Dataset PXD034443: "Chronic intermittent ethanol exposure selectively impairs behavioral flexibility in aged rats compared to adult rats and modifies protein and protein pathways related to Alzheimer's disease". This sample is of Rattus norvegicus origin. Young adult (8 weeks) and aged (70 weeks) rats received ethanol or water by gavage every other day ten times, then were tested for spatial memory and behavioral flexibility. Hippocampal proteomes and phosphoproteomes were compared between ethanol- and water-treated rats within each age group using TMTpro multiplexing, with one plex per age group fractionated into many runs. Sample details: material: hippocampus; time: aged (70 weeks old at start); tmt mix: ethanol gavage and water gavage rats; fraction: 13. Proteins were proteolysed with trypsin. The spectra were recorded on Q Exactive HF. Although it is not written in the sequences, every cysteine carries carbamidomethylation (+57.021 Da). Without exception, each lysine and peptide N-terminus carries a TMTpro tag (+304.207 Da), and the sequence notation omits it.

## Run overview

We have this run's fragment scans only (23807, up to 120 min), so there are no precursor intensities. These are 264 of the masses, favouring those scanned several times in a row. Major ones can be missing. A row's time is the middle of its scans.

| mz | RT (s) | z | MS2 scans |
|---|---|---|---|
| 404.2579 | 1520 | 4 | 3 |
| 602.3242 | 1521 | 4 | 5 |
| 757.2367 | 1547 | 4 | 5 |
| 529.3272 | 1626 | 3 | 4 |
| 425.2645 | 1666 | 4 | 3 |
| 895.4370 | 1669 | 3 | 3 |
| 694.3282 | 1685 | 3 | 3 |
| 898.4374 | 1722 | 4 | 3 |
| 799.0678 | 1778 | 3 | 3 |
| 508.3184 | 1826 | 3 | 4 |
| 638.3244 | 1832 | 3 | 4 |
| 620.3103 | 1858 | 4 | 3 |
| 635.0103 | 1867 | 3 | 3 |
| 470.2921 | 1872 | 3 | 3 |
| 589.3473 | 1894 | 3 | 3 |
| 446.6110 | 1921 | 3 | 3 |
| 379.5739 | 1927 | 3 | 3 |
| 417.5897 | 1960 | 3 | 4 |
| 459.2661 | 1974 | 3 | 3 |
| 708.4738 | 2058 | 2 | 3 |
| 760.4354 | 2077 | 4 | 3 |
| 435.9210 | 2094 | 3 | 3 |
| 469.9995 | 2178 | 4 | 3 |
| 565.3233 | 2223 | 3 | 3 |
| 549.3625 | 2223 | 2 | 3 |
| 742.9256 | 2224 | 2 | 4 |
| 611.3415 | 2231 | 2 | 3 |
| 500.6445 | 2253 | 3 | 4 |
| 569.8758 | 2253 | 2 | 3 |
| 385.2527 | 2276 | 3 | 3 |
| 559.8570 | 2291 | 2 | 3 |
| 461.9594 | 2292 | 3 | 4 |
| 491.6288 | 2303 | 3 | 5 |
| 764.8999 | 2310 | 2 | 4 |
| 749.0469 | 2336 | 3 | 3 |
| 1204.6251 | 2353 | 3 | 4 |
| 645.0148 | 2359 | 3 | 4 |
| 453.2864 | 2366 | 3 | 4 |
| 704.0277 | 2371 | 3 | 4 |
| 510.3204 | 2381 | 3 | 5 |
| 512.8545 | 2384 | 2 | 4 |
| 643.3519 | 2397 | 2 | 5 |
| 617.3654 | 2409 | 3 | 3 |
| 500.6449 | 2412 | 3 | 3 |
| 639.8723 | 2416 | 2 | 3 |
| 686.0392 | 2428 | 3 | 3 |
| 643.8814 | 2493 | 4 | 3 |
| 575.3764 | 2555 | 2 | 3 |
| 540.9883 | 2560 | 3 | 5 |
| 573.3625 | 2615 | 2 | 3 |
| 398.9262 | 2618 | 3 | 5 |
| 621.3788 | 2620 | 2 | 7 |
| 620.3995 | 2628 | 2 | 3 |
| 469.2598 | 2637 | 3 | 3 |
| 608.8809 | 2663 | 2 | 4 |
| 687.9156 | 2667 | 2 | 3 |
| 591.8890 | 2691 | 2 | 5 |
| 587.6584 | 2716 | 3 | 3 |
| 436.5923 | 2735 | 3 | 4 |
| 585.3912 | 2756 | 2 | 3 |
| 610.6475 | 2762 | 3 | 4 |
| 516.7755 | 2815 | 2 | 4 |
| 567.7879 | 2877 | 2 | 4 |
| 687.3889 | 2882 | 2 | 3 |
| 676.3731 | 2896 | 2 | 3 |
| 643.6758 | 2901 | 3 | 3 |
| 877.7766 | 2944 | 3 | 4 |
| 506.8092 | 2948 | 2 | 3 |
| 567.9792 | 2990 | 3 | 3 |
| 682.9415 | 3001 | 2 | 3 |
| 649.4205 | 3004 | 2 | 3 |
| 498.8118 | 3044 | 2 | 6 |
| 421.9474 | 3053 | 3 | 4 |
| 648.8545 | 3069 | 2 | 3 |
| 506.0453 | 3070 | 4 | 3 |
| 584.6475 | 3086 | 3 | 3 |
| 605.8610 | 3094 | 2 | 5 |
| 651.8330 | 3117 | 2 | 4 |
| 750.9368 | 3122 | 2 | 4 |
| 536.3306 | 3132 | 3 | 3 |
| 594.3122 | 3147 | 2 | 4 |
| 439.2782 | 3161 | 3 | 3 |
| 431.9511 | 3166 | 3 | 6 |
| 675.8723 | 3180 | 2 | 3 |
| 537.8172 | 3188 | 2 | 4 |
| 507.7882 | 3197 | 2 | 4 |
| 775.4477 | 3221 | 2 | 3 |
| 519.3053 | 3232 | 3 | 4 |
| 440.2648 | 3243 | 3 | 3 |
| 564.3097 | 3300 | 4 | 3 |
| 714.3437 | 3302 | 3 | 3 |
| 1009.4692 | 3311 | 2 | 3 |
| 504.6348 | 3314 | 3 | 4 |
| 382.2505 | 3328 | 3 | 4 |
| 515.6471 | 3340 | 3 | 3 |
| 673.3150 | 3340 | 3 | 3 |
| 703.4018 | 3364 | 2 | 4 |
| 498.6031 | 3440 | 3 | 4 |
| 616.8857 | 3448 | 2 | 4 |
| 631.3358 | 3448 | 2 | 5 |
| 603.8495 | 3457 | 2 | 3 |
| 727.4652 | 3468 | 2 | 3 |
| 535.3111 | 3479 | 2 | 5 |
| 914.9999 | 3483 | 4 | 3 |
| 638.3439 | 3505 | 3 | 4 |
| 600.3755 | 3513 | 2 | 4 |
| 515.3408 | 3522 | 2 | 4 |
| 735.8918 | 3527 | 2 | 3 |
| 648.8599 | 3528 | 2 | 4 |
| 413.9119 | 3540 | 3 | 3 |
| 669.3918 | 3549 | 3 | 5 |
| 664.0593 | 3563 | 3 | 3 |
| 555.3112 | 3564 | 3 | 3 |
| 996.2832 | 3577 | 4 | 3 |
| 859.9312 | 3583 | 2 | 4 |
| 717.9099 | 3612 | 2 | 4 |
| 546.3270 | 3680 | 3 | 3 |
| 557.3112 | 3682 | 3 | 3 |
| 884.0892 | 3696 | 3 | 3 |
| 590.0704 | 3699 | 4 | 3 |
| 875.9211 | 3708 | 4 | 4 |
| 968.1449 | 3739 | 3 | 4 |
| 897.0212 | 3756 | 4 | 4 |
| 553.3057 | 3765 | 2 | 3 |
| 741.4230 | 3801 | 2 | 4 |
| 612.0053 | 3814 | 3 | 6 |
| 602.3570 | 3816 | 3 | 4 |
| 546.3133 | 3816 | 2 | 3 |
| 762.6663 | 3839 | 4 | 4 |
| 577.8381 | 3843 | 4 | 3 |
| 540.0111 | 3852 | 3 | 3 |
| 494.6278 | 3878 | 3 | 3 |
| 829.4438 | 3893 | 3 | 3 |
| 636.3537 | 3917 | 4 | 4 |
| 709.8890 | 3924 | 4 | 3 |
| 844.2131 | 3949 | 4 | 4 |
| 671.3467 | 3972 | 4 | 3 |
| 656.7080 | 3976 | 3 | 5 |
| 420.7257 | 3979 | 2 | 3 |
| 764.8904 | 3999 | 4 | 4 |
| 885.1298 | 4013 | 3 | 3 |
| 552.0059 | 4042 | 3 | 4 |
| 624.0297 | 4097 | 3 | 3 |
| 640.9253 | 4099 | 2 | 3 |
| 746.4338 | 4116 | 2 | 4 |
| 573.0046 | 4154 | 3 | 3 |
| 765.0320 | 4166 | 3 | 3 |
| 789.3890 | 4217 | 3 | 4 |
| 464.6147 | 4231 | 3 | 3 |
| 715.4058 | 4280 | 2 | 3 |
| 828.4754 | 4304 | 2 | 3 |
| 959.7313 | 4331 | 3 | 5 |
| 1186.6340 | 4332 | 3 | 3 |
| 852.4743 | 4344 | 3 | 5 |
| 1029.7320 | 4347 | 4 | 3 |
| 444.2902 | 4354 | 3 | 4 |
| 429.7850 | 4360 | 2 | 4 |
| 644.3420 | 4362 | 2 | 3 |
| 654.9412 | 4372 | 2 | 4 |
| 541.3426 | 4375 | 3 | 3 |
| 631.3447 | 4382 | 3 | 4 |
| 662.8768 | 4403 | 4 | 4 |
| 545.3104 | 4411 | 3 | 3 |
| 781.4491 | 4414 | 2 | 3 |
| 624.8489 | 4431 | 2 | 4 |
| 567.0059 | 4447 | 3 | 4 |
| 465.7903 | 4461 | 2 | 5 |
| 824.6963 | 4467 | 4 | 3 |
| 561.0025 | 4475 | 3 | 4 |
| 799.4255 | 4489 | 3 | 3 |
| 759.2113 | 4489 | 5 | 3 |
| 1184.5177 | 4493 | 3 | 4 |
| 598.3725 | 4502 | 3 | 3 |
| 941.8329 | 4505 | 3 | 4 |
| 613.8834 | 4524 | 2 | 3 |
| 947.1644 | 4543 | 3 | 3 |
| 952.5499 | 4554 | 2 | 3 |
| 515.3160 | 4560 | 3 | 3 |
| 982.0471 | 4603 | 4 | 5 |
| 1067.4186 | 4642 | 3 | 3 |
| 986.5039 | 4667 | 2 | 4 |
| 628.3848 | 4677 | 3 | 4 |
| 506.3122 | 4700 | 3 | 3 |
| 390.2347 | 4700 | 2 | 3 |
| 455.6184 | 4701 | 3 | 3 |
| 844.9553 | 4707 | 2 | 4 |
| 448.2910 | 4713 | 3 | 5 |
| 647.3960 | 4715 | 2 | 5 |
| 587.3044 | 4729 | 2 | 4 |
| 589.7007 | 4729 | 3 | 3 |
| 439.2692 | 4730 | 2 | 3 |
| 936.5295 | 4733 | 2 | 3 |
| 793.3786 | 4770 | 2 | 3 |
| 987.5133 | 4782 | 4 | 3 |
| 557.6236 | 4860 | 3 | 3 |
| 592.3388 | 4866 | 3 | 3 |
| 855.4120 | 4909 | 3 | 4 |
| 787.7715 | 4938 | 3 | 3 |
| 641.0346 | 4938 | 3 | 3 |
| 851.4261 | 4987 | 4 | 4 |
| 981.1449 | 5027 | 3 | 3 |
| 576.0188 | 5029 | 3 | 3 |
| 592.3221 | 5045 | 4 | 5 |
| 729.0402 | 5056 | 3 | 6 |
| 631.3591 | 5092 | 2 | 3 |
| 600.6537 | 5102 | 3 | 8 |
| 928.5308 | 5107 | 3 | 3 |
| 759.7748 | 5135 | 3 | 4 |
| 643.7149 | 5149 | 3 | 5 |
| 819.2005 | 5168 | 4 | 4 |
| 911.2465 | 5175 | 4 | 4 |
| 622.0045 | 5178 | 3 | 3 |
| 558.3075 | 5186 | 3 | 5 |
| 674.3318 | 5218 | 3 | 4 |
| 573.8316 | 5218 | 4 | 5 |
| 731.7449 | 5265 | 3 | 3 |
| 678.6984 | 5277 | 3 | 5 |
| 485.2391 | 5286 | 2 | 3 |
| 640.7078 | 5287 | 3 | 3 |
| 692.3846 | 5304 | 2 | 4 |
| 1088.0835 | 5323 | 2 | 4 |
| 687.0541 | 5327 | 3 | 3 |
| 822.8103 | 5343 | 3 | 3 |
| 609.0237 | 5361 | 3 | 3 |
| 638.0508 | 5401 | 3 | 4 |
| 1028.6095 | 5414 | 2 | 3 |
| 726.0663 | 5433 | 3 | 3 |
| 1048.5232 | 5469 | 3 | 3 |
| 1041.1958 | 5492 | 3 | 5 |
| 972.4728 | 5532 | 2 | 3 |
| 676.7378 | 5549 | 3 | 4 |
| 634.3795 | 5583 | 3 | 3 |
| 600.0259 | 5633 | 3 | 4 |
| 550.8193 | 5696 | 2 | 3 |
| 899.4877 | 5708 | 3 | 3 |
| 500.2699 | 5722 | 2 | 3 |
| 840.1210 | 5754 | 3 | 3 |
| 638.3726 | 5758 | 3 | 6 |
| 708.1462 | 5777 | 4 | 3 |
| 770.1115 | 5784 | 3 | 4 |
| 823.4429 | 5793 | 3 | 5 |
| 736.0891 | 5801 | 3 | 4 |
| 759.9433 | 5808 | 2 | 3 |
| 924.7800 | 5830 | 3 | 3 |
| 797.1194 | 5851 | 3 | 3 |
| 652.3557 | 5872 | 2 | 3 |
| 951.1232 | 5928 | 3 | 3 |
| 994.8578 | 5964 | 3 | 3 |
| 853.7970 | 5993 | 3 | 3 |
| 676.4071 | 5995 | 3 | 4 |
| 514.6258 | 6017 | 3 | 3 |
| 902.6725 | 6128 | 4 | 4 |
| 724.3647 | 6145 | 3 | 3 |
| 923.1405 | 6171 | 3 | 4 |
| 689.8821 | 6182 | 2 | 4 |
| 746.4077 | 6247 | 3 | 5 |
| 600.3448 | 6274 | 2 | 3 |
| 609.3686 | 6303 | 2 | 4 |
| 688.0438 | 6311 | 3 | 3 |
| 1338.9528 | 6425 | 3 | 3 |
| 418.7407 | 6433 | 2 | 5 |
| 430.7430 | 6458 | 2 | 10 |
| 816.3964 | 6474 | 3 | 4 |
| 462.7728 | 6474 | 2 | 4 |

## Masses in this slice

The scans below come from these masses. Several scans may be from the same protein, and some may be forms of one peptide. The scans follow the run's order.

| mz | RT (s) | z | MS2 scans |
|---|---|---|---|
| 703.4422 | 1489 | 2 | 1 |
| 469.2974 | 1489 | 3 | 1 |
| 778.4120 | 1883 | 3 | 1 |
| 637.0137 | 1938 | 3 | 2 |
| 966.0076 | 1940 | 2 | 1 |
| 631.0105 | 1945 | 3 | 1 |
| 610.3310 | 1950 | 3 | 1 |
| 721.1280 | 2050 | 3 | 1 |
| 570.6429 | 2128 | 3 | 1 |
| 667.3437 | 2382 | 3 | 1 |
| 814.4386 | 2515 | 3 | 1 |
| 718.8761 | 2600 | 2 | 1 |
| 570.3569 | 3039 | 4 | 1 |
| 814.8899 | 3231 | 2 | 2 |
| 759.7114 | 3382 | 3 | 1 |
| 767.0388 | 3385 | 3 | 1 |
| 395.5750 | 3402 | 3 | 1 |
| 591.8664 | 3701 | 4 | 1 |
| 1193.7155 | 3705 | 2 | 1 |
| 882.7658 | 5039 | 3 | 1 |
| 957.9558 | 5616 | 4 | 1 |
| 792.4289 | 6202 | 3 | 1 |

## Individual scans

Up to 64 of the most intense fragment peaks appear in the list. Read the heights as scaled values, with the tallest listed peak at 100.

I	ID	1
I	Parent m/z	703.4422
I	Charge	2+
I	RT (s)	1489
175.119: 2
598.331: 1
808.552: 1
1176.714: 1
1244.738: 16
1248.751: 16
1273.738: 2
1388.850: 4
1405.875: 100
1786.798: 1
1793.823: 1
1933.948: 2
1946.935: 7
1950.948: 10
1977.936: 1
Match: AKPASPAR, 90%
Peak identities: 1405.88: precursor, 175.12: y1, 808.55: b2, 598.33: y6

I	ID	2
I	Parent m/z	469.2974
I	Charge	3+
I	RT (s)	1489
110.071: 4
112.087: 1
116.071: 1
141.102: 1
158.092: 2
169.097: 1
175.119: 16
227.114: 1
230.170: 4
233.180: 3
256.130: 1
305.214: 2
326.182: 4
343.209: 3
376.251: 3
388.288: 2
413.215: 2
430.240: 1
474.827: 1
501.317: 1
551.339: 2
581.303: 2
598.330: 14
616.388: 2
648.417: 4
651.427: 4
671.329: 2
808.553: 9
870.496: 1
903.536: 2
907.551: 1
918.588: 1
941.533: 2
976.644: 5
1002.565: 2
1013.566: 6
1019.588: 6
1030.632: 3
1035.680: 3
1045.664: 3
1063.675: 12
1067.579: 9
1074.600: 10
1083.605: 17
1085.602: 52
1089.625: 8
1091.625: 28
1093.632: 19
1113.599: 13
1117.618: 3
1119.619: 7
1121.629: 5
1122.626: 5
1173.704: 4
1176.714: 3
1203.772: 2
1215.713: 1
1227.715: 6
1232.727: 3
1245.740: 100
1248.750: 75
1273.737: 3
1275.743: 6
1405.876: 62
The same neutral mass as scan 1, at another charge and at about the same time. Shared peaks include that scan's b2, y1 and y6.
Match: AKPASPAR, 90%
Peak identities: 1405.88: precursor, 175.12: y1, 598.33: y6, 1063.68: b5, 808.55: b2, 976.64: b4, 326.18: y3-NH3, 1045.66: b5-H2O, 376.25: b1, 1030.63: y7, 1035.68: a5, 343.21: y3, 616.39: b7++, 305.21: intact tag, 158.09: y1-NH3, 581.30: y6-NH3, 413.22: y4-NH3, 112.09: imm. R-NH3, 430.24: y4

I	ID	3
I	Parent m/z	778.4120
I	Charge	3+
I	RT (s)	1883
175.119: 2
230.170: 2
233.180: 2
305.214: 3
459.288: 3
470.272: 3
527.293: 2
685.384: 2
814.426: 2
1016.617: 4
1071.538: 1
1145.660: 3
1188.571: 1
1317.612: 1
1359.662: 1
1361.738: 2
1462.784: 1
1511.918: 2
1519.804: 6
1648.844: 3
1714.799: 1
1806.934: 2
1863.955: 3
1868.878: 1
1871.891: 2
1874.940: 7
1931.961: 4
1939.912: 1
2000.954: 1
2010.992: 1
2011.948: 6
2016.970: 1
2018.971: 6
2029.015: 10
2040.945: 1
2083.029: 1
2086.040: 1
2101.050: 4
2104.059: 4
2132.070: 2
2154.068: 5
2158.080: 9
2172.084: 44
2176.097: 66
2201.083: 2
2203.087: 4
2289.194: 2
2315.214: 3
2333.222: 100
Match: PGPEEGTSEEGKGPPTR, 99%
Peak identities: 2333.22: precursor, 1874.94: y15, 1519.80: y12, 1016.62: y7, 1931.96: y16, 1648.84: y13, 305.21: intact tag, 1145.66: y8, 459.29: b2, 470.27: y4, 1863.96: b13, 527.29: y5, 685.38: b4, 1361.74: y10, 1806.93: b12, 814.43: b5, 175.12: y1, 1462.78: y11, 1071.54: b16-NH3++, 1317.61: b10, 1188.57: b9

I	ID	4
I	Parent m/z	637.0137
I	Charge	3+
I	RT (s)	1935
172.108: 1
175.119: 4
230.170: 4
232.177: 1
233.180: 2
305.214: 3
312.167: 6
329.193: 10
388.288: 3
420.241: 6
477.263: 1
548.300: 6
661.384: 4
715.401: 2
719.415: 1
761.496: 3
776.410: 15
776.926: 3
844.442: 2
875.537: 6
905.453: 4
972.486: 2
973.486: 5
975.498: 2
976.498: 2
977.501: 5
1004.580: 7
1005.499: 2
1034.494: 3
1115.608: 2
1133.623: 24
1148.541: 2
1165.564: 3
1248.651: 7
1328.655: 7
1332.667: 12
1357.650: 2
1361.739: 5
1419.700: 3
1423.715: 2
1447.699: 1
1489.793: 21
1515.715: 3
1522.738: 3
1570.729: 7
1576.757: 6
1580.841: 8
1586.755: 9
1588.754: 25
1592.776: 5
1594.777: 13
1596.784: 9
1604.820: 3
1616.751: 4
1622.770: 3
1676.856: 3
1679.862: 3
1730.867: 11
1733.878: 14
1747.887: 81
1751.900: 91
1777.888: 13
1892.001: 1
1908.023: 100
Match: DGALDEENKPGR, 99%
Peak identities: 1133.62: y7, 1489.79: y11, 776.41: b5, 329.19: y3, 1580.84: b9, 1004.58: y6, 1248.65: y8, 420.24: b1, 548.30: b3, 875.54: y5, 312.17: y3-NH3, 1361.74: y9, 175.12: y1, 905.45: b6, 661.38: b4, 305.21: intact tag, 761.50: y4, 1034.49: b7, 1148.54: b8, 1115.61: y7-H2O, 477.26: b2

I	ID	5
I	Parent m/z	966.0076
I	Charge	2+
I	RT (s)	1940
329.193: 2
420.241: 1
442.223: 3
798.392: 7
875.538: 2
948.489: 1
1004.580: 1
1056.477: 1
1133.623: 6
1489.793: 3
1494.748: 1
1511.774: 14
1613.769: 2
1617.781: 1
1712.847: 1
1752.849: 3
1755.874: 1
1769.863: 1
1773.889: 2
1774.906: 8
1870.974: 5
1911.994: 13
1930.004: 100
Match: DGALDEENKPGR, carrying a sodium ion in place of a proton (+21.982 Da) at an undetermined site, 40%
Peak identities: 798.39: b5, 1133.62: y7, 1489.79: y11, 442.22: b1, 875.54: y5, 329.19: y3, 1004.58: y6, 1056.48: b7

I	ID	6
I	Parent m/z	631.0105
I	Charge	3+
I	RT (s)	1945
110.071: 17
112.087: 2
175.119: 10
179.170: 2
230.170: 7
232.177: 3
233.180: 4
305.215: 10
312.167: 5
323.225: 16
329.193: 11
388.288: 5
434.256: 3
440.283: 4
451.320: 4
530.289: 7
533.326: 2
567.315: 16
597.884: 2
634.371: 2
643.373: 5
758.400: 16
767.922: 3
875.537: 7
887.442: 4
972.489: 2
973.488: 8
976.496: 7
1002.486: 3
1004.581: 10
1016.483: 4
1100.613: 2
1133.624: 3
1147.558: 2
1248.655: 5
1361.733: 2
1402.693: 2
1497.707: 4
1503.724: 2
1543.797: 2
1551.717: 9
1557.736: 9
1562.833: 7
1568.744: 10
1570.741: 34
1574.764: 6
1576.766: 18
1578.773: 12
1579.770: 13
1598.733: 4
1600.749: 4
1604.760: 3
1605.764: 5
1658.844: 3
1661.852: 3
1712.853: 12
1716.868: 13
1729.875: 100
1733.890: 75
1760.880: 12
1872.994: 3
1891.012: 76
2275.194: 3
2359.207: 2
Against scan 4, this peptide measures about 18.01 Da lighter. The peaks in common include scan 4's y1, y3, y5, y6, y7, y8 and y9. Moved by the same mass: that scan's b3 to 530.29, b4 to 643.37, b5 to 758.40, b6 to 887.44, b7 to 1016.48.
Match: D(-h2o)GALDEENKPGR, 85%
Peak identities: 1891.01: precursor, 758.40: b5, 567.32: y7++, 329.19: y3, 175.12: y1, 305.22: intact tag, 1004.58: y6, 875.54: y5, 1562.83: b9, 530.29: b3, 312.17: y3-NH3, 643.37: b4, 1248.66: y8, 887.44: b6, 1016.48: b7, 1133.62: y7, 1361.73: y9, 112.09: imm. R-NH3

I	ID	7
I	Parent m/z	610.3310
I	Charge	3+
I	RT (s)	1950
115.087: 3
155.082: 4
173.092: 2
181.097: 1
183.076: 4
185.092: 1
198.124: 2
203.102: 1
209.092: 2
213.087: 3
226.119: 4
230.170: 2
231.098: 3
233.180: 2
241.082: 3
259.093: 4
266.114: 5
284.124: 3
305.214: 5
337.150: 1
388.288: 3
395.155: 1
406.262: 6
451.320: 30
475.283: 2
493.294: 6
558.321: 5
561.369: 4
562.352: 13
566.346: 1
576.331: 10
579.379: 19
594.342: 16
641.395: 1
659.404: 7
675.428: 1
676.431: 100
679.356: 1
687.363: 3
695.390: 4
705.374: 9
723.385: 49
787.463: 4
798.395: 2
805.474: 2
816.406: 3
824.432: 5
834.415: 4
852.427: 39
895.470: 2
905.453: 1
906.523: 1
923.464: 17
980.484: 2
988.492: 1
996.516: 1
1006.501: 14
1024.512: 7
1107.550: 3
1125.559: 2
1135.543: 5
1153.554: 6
Match: TSTEEATEPQK, 99%
Peak identities: 676.43: y3, 723.39: b4, 852.43: b5, 451.32: y1, 579.38: y2, 923.46: b6, 594.34: b3, 1006.50: b7-H2O, 562.35: y2-NH3, 576.33: b3-H2O, 705.37: b4-H2O, 659.40: y3-NH3, 1024.51: b7, 493.29: b2, 1153.55: b8, 406.26: b1, 1135.54: b8-H2O, 824.43: a5, 305.21: intact tag, 155.08: internal-AT-H2O, 226.12: internal-PQ, 695.39: a4, 561.37: y2-H2O, 259.09: internal-EE, 787.46: y4-H2O, 834.42: b5-H2O, 213.09: internal-TE-H2O, 231.10: internal-TE, 241.08: internal-EE-H2O, 198.12: internal-PQ-CO, 475.28: b2-H2O, 805.47: y4, 173.09: internal-AT, 895.47: a6, 1125.56: a8, 906.52: y5, 566.35: a3, 996.52: a7, 905.45: b6-H2O, 203.10: internal-TE-CO

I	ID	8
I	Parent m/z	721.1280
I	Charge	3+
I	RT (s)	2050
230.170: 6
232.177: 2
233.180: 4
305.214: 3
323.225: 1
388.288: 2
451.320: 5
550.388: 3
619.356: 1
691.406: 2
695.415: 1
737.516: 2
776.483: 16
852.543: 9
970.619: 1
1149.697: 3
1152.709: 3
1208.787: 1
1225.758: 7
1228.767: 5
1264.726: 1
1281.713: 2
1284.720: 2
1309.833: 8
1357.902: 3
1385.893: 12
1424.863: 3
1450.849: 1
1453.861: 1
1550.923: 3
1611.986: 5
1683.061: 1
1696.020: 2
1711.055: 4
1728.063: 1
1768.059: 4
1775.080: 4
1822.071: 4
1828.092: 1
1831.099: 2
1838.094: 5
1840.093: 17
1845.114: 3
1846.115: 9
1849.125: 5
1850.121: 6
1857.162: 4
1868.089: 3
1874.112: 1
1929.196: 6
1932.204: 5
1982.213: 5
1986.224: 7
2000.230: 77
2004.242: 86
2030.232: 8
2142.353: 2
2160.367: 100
Match: KDTKPEVK, 90%
Peak identities: 776.48: y4, 1385.89: b4, 852.54: b2, 1309.83: y6, 451.32: y1, 1611.99: b6, 1711.06: b7, 305.21: intact tag, 550.39: y2, 1357.90: a4, 1424.86: y7, 737.52: b1, 1208.79: y5, 1683.06: a7

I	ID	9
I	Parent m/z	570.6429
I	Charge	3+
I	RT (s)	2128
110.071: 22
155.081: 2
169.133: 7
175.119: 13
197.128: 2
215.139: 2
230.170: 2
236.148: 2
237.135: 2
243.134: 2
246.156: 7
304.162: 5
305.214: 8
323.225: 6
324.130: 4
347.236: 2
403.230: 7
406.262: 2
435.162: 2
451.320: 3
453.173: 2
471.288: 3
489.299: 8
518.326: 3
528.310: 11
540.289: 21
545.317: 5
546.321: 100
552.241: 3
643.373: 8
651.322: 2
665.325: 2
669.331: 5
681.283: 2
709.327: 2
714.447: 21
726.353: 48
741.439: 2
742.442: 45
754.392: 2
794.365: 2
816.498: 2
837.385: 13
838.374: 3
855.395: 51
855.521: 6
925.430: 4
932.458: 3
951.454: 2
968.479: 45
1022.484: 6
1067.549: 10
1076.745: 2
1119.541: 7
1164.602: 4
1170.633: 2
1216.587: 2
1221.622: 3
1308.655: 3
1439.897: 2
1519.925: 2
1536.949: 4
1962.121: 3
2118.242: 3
Match: PSGPVLEGEHVER, 99%
Peak identities: 546.32: b3, 855.40: y7, 726.35: y6, 968.48: y8, 742.44: b5, 110.07: imm. H, 540.29: y4, 714.45: a5, 837.39: y7-H2O, 175.12: y1, 528.31: b3-H2O, 1067.55: y9, 305.21: intact tag, 643.37: b4, 489.30: b2, 403.23: y3, 169.13: internal-PV-CO, 855.52: b6, 669.33: y5, 304.16: y2, 1164.60: y10, 324.13: internal-GEH, 1308.66: y12, 471.29: b2-H2O, 1221.62: y11, 838.37: y7-NH3, 518.33: a3, 709.33: y6-NH3, 1170.63: b9, 243.13: internal-LE, 237.14: internal-HV, 215.14: internal-LE-CO, 951.45: y8-NH3, 651.32: y5-H2O, 197.13: internal-PV, 453.17: internal-EGEH, 155.08: internal-GP

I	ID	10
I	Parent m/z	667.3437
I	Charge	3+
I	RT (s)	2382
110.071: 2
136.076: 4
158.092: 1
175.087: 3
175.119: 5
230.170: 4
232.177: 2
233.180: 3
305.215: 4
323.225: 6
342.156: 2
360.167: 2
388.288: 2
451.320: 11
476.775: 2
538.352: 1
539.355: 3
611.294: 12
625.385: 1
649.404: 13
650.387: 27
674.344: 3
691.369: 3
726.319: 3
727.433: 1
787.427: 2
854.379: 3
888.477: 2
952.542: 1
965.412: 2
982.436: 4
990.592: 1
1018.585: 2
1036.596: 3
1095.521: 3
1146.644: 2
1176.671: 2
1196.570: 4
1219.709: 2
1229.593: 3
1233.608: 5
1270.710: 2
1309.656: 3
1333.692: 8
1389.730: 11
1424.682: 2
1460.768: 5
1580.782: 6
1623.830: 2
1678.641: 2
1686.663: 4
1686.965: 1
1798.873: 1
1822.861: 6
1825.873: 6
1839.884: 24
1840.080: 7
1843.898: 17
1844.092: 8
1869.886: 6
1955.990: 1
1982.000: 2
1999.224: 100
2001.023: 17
Match: DRDITLQQDAYW(ox)R, 90%
Peak identities: 611.29: y4, 1389.73: b9, 1580.78: y12, 175.12: y1, 1460.77: b10, 305.22: intact tag, 136.08: imm. Y, 982.44: y7, 1196.57: y9, 674.34: b3-NH3, 854.38: y6, 691.37: b3, 1095.52: y8, 1309.66: y10, 726.32: y5, 1146.64: b7, 360.17: y2-NH3, 965.41: y7-NH3, 1424.68: y11, 1018.59: b6, 888.48: b5-NH3, 1623.83: b11, 787.43: b4-NH3, 990.59: a6, 158.09: y1-NH3

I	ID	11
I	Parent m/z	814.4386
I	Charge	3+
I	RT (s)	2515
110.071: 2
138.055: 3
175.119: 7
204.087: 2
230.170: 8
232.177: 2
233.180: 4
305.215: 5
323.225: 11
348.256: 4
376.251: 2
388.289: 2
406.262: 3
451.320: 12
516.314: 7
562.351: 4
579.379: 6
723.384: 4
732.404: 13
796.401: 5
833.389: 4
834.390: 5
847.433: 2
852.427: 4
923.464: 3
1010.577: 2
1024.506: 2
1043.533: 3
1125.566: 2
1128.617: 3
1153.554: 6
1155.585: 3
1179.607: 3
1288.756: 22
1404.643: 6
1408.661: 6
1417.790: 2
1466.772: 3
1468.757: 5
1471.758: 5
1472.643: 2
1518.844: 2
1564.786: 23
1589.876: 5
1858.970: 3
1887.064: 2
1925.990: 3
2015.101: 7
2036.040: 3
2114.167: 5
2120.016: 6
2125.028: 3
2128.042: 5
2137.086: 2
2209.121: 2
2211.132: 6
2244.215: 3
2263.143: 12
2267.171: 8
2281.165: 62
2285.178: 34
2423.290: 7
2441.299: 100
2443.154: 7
Compared with scan 7, the neutral mass is about 612.32 Da heavier. The peaks in common include that scan's b1, b4, b5, b6, b7 and b8. Moved by the same mass: that scan's y3 to 1288.76 (y8 here), y4 to 1417.79 (y9 here), y5 to 1518.84 (y10 here).
Match: TSTEEATEPQKDEVLR, 99%
Peak identities: 2441.30: precursor, 1288.76: y8, 2267.17: b15, 516.31: y4, 175.12: y1, 1153.55: b8, 1589.88: y11, 305.22: intact tag, 852.43: b5, 723.38: b4, 2036.04: y15, 923.46: b6, 1925.99: b12, 406.26: b1, 1417.79: y9, 1024.51: b7, 2137.09: b14-NH3, 1518.84: y10, 1125.57: a8

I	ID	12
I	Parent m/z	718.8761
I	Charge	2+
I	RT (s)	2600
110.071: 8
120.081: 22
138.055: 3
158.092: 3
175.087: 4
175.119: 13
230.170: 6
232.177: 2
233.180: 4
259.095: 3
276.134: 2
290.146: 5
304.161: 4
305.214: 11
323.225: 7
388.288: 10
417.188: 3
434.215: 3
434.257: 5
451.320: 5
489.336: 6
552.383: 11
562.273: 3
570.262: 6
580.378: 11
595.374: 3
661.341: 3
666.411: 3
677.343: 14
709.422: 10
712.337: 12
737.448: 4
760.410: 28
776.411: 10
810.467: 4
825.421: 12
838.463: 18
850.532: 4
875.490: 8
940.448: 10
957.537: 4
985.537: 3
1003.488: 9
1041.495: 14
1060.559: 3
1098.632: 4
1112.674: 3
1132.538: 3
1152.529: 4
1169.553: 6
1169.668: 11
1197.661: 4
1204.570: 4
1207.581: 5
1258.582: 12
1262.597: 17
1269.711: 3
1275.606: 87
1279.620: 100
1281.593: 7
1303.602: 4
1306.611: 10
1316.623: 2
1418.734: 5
Match: EQDVVQGW(ox)R, 90%
Peak identities: 760.41: y6, 677.34: b3, 175.12: y1, 305.21: intact tag, 776.41: b4, 1003.49: y8, 434.26: b1, 985.54: b6-H2O, 434.22: y3, 562.27: y4, 661.34: y5, 158.09: y1-NH3, 1060.56: b7, 417.19: y3-NH3

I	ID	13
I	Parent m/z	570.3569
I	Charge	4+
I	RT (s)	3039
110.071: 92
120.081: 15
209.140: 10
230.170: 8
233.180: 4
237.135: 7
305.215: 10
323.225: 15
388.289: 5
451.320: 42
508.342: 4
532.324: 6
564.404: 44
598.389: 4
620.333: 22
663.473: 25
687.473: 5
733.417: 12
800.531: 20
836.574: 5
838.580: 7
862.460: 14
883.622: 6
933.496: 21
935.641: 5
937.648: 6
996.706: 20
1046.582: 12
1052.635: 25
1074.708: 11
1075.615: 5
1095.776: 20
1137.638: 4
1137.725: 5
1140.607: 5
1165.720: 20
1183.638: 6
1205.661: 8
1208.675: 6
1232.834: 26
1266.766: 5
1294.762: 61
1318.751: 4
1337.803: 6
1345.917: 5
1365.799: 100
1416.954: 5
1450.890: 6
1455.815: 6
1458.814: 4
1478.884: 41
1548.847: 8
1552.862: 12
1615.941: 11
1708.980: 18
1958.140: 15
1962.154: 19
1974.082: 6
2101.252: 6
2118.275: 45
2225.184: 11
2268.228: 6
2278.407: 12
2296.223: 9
Match: GSGNLEAIHVIKK, 99%
Peak identities: 110.07: imm. H, 451.32: y1, 1232.83: y5, 620.33: b4, 933.50: b7, 1095.78: y4, 996.71: y3, 862.46: b6, 733.42: b5, 2278.41: precursor, 1046.58: b8, 305.22: intact tag, 883.62: y2, 1183.64: b9, 1416.95: y7, 1345.92: y6

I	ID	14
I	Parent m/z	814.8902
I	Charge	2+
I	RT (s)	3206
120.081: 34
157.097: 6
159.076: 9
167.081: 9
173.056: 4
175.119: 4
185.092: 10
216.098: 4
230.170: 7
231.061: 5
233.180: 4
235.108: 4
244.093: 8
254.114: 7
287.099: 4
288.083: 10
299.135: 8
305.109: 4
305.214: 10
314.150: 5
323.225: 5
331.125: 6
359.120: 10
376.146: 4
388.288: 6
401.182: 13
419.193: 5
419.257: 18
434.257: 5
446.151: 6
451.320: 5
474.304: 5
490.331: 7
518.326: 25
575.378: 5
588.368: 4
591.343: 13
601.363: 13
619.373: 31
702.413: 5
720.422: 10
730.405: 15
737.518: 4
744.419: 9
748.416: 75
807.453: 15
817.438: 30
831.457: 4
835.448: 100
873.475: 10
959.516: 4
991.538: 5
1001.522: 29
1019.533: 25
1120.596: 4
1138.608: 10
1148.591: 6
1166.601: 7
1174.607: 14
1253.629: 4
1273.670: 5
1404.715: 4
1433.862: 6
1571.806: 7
Match: NVTESPSFSAGDN, 99%
Peak identities: 835.45: b5, 748.42: b4, 120.08: imm. F, 619.37: b3, 817.44: b5-H2O, 1001.52: b7-H2O, 518.33: b2, 1019.53: b7, 419.26: b1, 730.41: b4-H2O, 807.45: a5, 601.36: b3-H2O, 720.42: a4, 359.12: y4-NH3, 305.21: intact tag, 185.09: internal-SP, 1138.61: a8, 288.08: y3-NH3, 159.08: internal-SA, 167.08: internal-SP-H2O, 244.09: internal-AGD, 490.33: a2, 1166.60: b8, 331.13: internal-SAGD, 446.15: y5-NH3, 1148.59: b8-H2O, 157.10: internal-SP-CO, 419.19: internal-SPSF, 991.54: a7, 231.06: y2-NH3, 305.11: y3, 173.06: internal-GD, 376.15: y4, 287.10: y3-H2O, 1253.63: b9, 216.10: internal-SAG, 235.11: internal-SF

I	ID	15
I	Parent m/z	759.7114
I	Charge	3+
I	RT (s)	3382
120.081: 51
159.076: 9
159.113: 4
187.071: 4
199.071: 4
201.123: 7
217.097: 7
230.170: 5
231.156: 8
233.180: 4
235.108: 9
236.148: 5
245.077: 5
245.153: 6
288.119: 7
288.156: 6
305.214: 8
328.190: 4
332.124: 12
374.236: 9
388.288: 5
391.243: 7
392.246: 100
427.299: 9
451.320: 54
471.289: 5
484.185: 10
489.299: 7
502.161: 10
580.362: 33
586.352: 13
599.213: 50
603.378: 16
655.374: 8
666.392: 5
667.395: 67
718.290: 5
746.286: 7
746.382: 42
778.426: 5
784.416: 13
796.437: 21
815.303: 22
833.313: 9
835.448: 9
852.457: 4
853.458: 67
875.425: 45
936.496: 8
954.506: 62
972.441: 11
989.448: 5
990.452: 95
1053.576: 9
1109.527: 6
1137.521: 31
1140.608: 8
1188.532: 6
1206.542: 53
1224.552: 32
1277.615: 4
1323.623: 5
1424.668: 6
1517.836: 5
Match: SPPCEDFSVTGESEK, 99%
Peak identities: 392.25: b1, 990.45: b6, 853.46: y5, 667.40: y3, 954.51: y6, 451.32: y1, 1206.54: b8-H2O, 120.08: imm. F, 599.21: internal-PPCED, 875.43: b5, 746.38: b4, 580.36: y2, 1224.55: b8, 1137.52: b7, 796.44: y4, 586.35: b3, 972.44: b6-H2O, 484.19: internal-PPCE, 502.16: internal-PCED, 835.45: y5-H2O, 159.08: internal-TG, 1053.58: y7, 235.11: internal-FS, 1140.61: y8, 936.50: y6-H2O, 305.21: intact tag, 288.12: internal-TGE, 201.12: internal-VT, 217.10: internal-FS-H2O, 489.30: b2, 746.29: internal-PPCEDF, 1424.67: b10, 288.16: internal-SVT, 1109.53: a7, 778.43: y4-H2O, 1323.62: b9, 471.29: b2-H2O, 245.08: internal-ED, 187.07: internal-GE

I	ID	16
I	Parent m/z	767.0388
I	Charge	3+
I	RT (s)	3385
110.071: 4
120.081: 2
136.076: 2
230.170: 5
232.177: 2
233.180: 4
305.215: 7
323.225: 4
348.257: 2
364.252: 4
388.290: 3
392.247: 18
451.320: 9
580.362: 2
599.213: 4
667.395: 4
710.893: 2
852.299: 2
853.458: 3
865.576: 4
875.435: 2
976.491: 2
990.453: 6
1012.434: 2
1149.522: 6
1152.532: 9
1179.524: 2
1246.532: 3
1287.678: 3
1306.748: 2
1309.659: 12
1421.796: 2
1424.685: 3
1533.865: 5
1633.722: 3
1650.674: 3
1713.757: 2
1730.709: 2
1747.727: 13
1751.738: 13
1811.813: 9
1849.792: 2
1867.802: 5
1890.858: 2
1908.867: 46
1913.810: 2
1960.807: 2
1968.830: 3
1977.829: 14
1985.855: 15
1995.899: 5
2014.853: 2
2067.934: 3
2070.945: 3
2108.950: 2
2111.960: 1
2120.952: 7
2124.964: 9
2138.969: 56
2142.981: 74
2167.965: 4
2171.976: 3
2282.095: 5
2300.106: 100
Match: SPPCEDFSVTGESEK and a sodium ion in place of a proton (+21.982 Da), position not fixed by the fragments, 40%
Peak identities: 392.25: b1, 451.32: y1, 305.22: intact tag, 667.40: y3, 364.25: a1, 1424.69: y10, 1246.53: b8, 1287.68: y9, 853.46: y5, 120.08: imm. F, 1012.43: b6, 1713.76: y12, 580.36: y2

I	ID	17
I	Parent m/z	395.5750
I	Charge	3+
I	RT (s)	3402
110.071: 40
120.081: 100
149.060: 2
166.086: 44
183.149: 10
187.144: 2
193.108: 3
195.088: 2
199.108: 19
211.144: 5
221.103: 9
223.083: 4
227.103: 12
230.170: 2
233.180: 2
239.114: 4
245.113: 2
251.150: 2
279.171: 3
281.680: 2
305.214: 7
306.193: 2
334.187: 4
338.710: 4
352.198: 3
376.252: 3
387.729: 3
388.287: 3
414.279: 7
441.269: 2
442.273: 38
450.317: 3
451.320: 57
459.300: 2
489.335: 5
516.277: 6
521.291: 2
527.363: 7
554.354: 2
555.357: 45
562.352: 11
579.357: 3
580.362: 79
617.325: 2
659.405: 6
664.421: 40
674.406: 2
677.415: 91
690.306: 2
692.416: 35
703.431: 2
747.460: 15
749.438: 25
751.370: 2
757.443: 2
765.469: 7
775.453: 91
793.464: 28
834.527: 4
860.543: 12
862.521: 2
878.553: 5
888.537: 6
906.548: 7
Match: HLHTLIF, 99%
Peak identities: 120.08: imm. F, 775.45: b4-H2O, 555.36: b2, 166.09: y1, 664.42: a3, 110.07: imm. H, 442.27: b1, 692.42: b3, 793.46: b4, 221.10: internal-HT-H2O, 527.36: a2, 305.21: intact tag, 414.28: a1, 906.55: b5, 765.47: a4, 888.54: b5-H2O, 878.55: a5, 239.11: internal-HT, 334.19: internal-LHT-H2O, 352.20: internal-LHT, 279.17: y2, 674.41: b3-H2O, 251.15: internal-LH

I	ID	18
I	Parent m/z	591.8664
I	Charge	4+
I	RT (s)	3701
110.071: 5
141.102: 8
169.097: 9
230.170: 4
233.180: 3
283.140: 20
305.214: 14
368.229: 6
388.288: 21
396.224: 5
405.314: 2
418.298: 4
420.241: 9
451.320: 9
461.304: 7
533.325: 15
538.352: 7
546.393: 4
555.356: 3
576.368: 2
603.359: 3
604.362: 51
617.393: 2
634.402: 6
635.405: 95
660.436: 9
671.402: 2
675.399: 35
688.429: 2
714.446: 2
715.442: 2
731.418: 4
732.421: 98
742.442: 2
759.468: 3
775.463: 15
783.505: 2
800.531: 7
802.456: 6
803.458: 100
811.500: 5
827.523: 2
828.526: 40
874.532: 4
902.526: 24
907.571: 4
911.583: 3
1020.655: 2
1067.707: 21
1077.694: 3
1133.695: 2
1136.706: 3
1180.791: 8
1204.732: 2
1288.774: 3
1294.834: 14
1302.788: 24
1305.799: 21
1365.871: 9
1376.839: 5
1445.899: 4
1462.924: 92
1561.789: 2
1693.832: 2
Match: DLAAGAVPANLKPSK, 99%
Peak identities: 803.46: b6, 732.42: b5, 635.41: y3, 1462.92: y8, 604.36: b3, 828.53: internal-PANLK, 675.40: b4, 902.53: b7, 1067.71: y4, 283.14: internal-PAN, 775.46: a6, 533.33: b2, 1294.83: y6, 305.21: intact tag, 451.32: y1, 1365.87: y7, 169.10: internal-PA, 420.24: b1, 660.44: internal-NLK, 1180.79: y5, 141.10: internal-PA-CO, 538.35: y2, 396.22: internal-PANL, 1445.90: y8-NH3, 546.39: internal-LK, 874.53: a7, 617.39: y3-H2O, 576.37: a3

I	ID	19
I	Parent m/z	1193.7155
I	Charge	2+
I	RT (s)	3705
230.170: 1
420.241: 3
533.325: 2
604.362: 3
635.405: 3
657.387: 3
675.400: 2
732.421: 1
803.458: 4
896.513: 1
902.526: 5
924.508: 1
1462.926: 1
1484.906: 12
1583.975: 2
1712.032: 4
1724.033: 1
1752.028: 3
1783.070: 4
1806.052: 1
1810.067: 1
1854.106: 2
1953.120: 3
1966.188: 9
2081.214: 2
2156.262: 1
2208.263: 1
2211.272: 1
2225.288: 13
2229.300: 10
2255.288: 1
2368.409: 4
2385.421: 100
Match: no peptide assigned

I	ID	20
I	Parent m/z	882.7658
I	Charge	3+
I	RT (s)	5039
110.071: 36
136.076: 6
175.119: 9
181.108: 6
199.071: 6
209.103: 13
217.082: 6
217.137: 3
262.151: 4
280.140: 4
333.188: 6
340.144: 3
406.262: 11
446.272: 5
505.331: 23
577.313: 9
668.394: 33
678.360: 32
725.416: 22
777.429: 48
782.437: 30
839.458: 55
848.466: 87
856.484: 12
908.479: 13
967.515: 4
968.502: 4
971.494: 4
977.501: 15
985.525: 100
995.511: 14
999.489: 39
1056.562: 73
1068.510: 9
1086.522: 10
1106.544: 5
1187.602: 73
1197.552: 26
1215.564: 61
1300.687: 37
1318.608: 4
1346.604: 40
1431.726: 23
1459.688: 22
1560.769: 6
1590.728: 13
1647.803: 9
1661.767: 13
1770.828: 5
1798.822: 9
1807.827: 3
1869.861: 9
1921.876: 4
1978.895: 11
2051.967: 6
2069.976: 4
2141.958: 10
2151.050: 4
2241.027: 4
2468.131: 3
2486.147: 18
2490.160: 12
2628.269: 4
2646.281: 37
Match: TVYGGGCSEMLMAHAVTMLASR, 99%
Peak identities: 985.53: y9, 848.47: y8, 1187.60: y11, 1056.56: y10, 1215.56: b9, 839.46: b6, 777.43: y7, 1346.60: b10, 999.49: b7, 2646.28: precursor, 1300.69: y12, 110.07: imm. H, 668.39: b3, 678.36: y6, 782.44: b5, 1197.55: b9-H2O, 505.33: b2, 1431.73: y13, 1459.69: b11, 725.42: b4, 209.10: internal-AH, 1590.73: b12, 1661.77: b13, 1978.90: y19, 406.26: b1, 2141.96: y20, 1086.52: b8, 1068.51: b8-H2O, 1869.86: b15, 1798.82: b14, 1647.80: y15, 175.12: y1, 577.31: y5, 199.07: internal-SE-H2O, 217.08: internal-SE, 181.11: internal-AH-CO, 333.19: y3, 136.08: imm. Y, 1560.77: y14, 2051.97: b17-H2O, 1770.83: a14, 446.27: y4, 968.50: y9-NH3, 971.49: a7, 2241.03: y21, 2069.98: b17, 967.52: y9-H2O, 1318.61: a10, 280.14: internal-AHA, 262.15: y2, 1921.88: y18, 1807.83: y16, 340.14: internal-MAH

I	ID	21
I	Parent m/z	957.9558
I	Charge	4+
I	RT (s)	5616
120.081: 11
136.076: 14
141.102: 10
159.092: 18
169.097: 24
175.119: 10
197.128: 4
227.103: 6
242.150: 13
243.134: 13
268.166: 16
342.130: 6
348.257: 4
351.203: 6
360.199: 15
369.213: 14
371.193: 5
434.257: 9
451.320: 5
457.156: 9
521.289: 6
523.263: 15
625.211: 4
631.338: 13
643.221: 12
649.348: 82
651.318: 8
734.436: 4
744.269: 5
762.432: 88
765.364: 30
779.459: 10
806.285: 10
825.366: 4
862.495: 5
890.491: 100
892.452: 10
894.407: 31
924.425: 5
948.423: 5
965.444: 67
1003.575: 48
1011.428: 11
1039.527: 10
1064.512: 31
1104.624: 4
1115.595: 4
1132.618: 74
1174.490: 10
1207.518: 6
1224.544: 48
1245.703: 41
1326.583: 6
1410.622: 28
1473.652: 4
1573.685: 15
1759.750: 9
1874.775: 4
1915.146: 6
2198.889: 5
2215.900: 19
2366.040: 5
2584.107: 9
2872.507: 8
Match: ESQLQLELPAVTPEDDGEYWCVAENQYGQR, 99%
Peak identities: 890.49: b5, 762.43: b4, 649.35: b3, 1132.62: b7, 965.44: y8, 1003.58: b6, 1224.54: y10, 1245.70: b8, 894.41: y7, 1064.51: y9, 765.36: y6, 1410.62: y11, 169.10: internal-PA, 2215.90: y18, 159.09: imm. W, 268.17: internal-PAV, 1573.69: y12, 360.20: y3, 523.26: y4, 369.21: internal-PAVT, 136.08: imm. Y, 242.15: internal-QL, 243.13: internal-LE, 631.34: b3-H2O, 643.22: internal-PEDDGE, 141.10: internal-PA-CO, 175.12: y1, 1759.75: y14, 434.26: b1, 2584.11: y22, 457.16: internal-PEDD, 651.32: y5, 342.13: internal-PED, 227.10: internal-PE, 1207.52: y10-NH3, 521.29: b2, 371.19: internal-QLE, 862.50: a5, 2198.89: y18-NH3, 948.42: y8-NH3, 1104.62: a7, 734.44: a4, 1874.78: y15, 1115.60: b7-NH3

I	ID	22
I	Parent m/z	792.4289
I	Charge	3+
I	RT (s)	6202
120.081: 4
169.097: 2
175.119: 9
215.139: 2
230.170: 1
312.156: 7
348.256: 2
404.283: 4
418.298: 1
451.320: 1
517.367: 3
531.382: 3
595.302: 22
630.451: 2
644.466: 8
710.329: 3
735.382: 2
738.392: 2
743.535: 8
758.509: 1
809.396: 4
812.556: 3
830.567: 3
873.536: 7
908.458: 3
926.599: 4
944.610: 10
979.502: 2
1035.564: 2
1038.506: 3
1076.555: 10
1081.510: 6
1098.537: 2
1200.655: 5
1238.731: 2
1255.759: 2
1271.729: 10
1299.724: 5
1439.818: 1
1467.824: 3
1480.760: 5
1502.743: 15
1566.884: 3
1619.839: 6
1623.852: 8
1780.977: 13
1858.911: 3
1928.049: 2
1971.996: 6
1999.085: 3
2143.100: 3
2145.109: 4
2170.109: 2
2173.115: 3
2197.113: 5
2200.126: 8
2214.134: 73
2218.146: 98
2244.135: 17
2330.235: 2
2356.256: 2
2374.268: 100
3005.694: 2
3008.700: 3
Match: unidentified

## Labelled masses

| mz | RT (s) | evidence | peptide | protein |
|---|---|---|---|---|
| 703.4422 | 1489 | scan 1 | AKPASPAR | Map1a |
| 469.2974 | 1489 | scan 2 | AKPASPAR | Map1a |
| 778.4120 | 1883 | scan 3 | PGPEEGTSEEGKGPPTR | Map1a |
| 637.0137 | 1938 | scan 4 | DGALDEENKPGR | Map1a |
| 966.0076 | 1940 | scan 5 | DGALDEENKPGR + a sodium ion in place of a proton (+21.982 Da) (site open) (only a guess) | Map1a, if the peptide is right |
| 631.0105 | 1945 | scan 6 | D(-h2o)GALDEENKPGR | Map1a |
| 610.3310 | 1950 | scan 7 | TSTEEATEPQK | Map1a |
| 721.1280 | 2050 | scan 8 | KDTKPEVK | Map1a |
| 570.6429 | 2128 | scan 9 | PSGPVLEGEHVER | Map1a |
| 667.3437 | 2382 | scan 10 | DRDITLQQDAYW(ox)R | Map1a |
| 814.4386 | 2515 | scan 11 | TSTEEATEPQKDEVLR | Map1a |
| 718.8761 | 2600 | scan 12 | EQDVVQGW(ox)R | Map1a |
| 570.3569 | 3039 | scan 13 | GSGNLEAIHVIKK | Cct2 |
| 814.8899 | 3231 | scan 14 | NVTESPSFSAGDN | Mag |
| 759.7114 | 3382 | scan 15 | SPPCEDFSVTGESEK | Map1a |
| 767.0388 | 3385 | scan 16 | SPPCEDFSVTGESEK + a sodium ion in place of a proton (+21.982 Da) (site open) (only a guess) | Map1a, if the peptide is right |
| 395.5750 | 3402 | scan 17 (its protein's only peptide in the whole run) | HLHTLIF | Nt5dc3 (rests on one peptide) |
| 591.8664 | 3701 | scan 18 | DLAAGAVPANLKPSK | Map1a |
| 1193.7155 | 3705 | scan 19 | not assigned | - |
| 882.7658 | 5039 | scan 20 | TVYGGGCSEMLMAHAVTMLASR | Cct2 |
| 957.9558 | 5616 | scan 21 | ESQLQLELPAVTPEDDGEYWCVAENQYGQR | Mag |
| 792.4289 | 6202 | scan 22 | not assigned | - |

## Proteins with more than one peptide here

- Scans 1, 2, 3, 4, 6, 7, 8, 9, 10, 11, 12, 15 and 18: 11 peptides of Microtubule-associated protein 1A (Map1a, P34926). These scans cover residues 298-312, 450-457, 578-590, 907-921, 1044-1060, 1112-1127, 1359-1370, 1611-1619, 1653-1665 and 2584-2591 of its 2774 residues. Scans 5 and 16 may belong here too.
- Scans 13 and 20: 2 peptides of T-complex protein 1 subunit beta (Cct2, Q5XIM9). These scans cover residues 192-204 and 406-427 of its 535 residues.
- Scans 14 and 21: 2 peptides of Myelin-associated glycoprotein (Mag, P07722). These scans cover residues 372-401 and 541-553 of its 626 residues.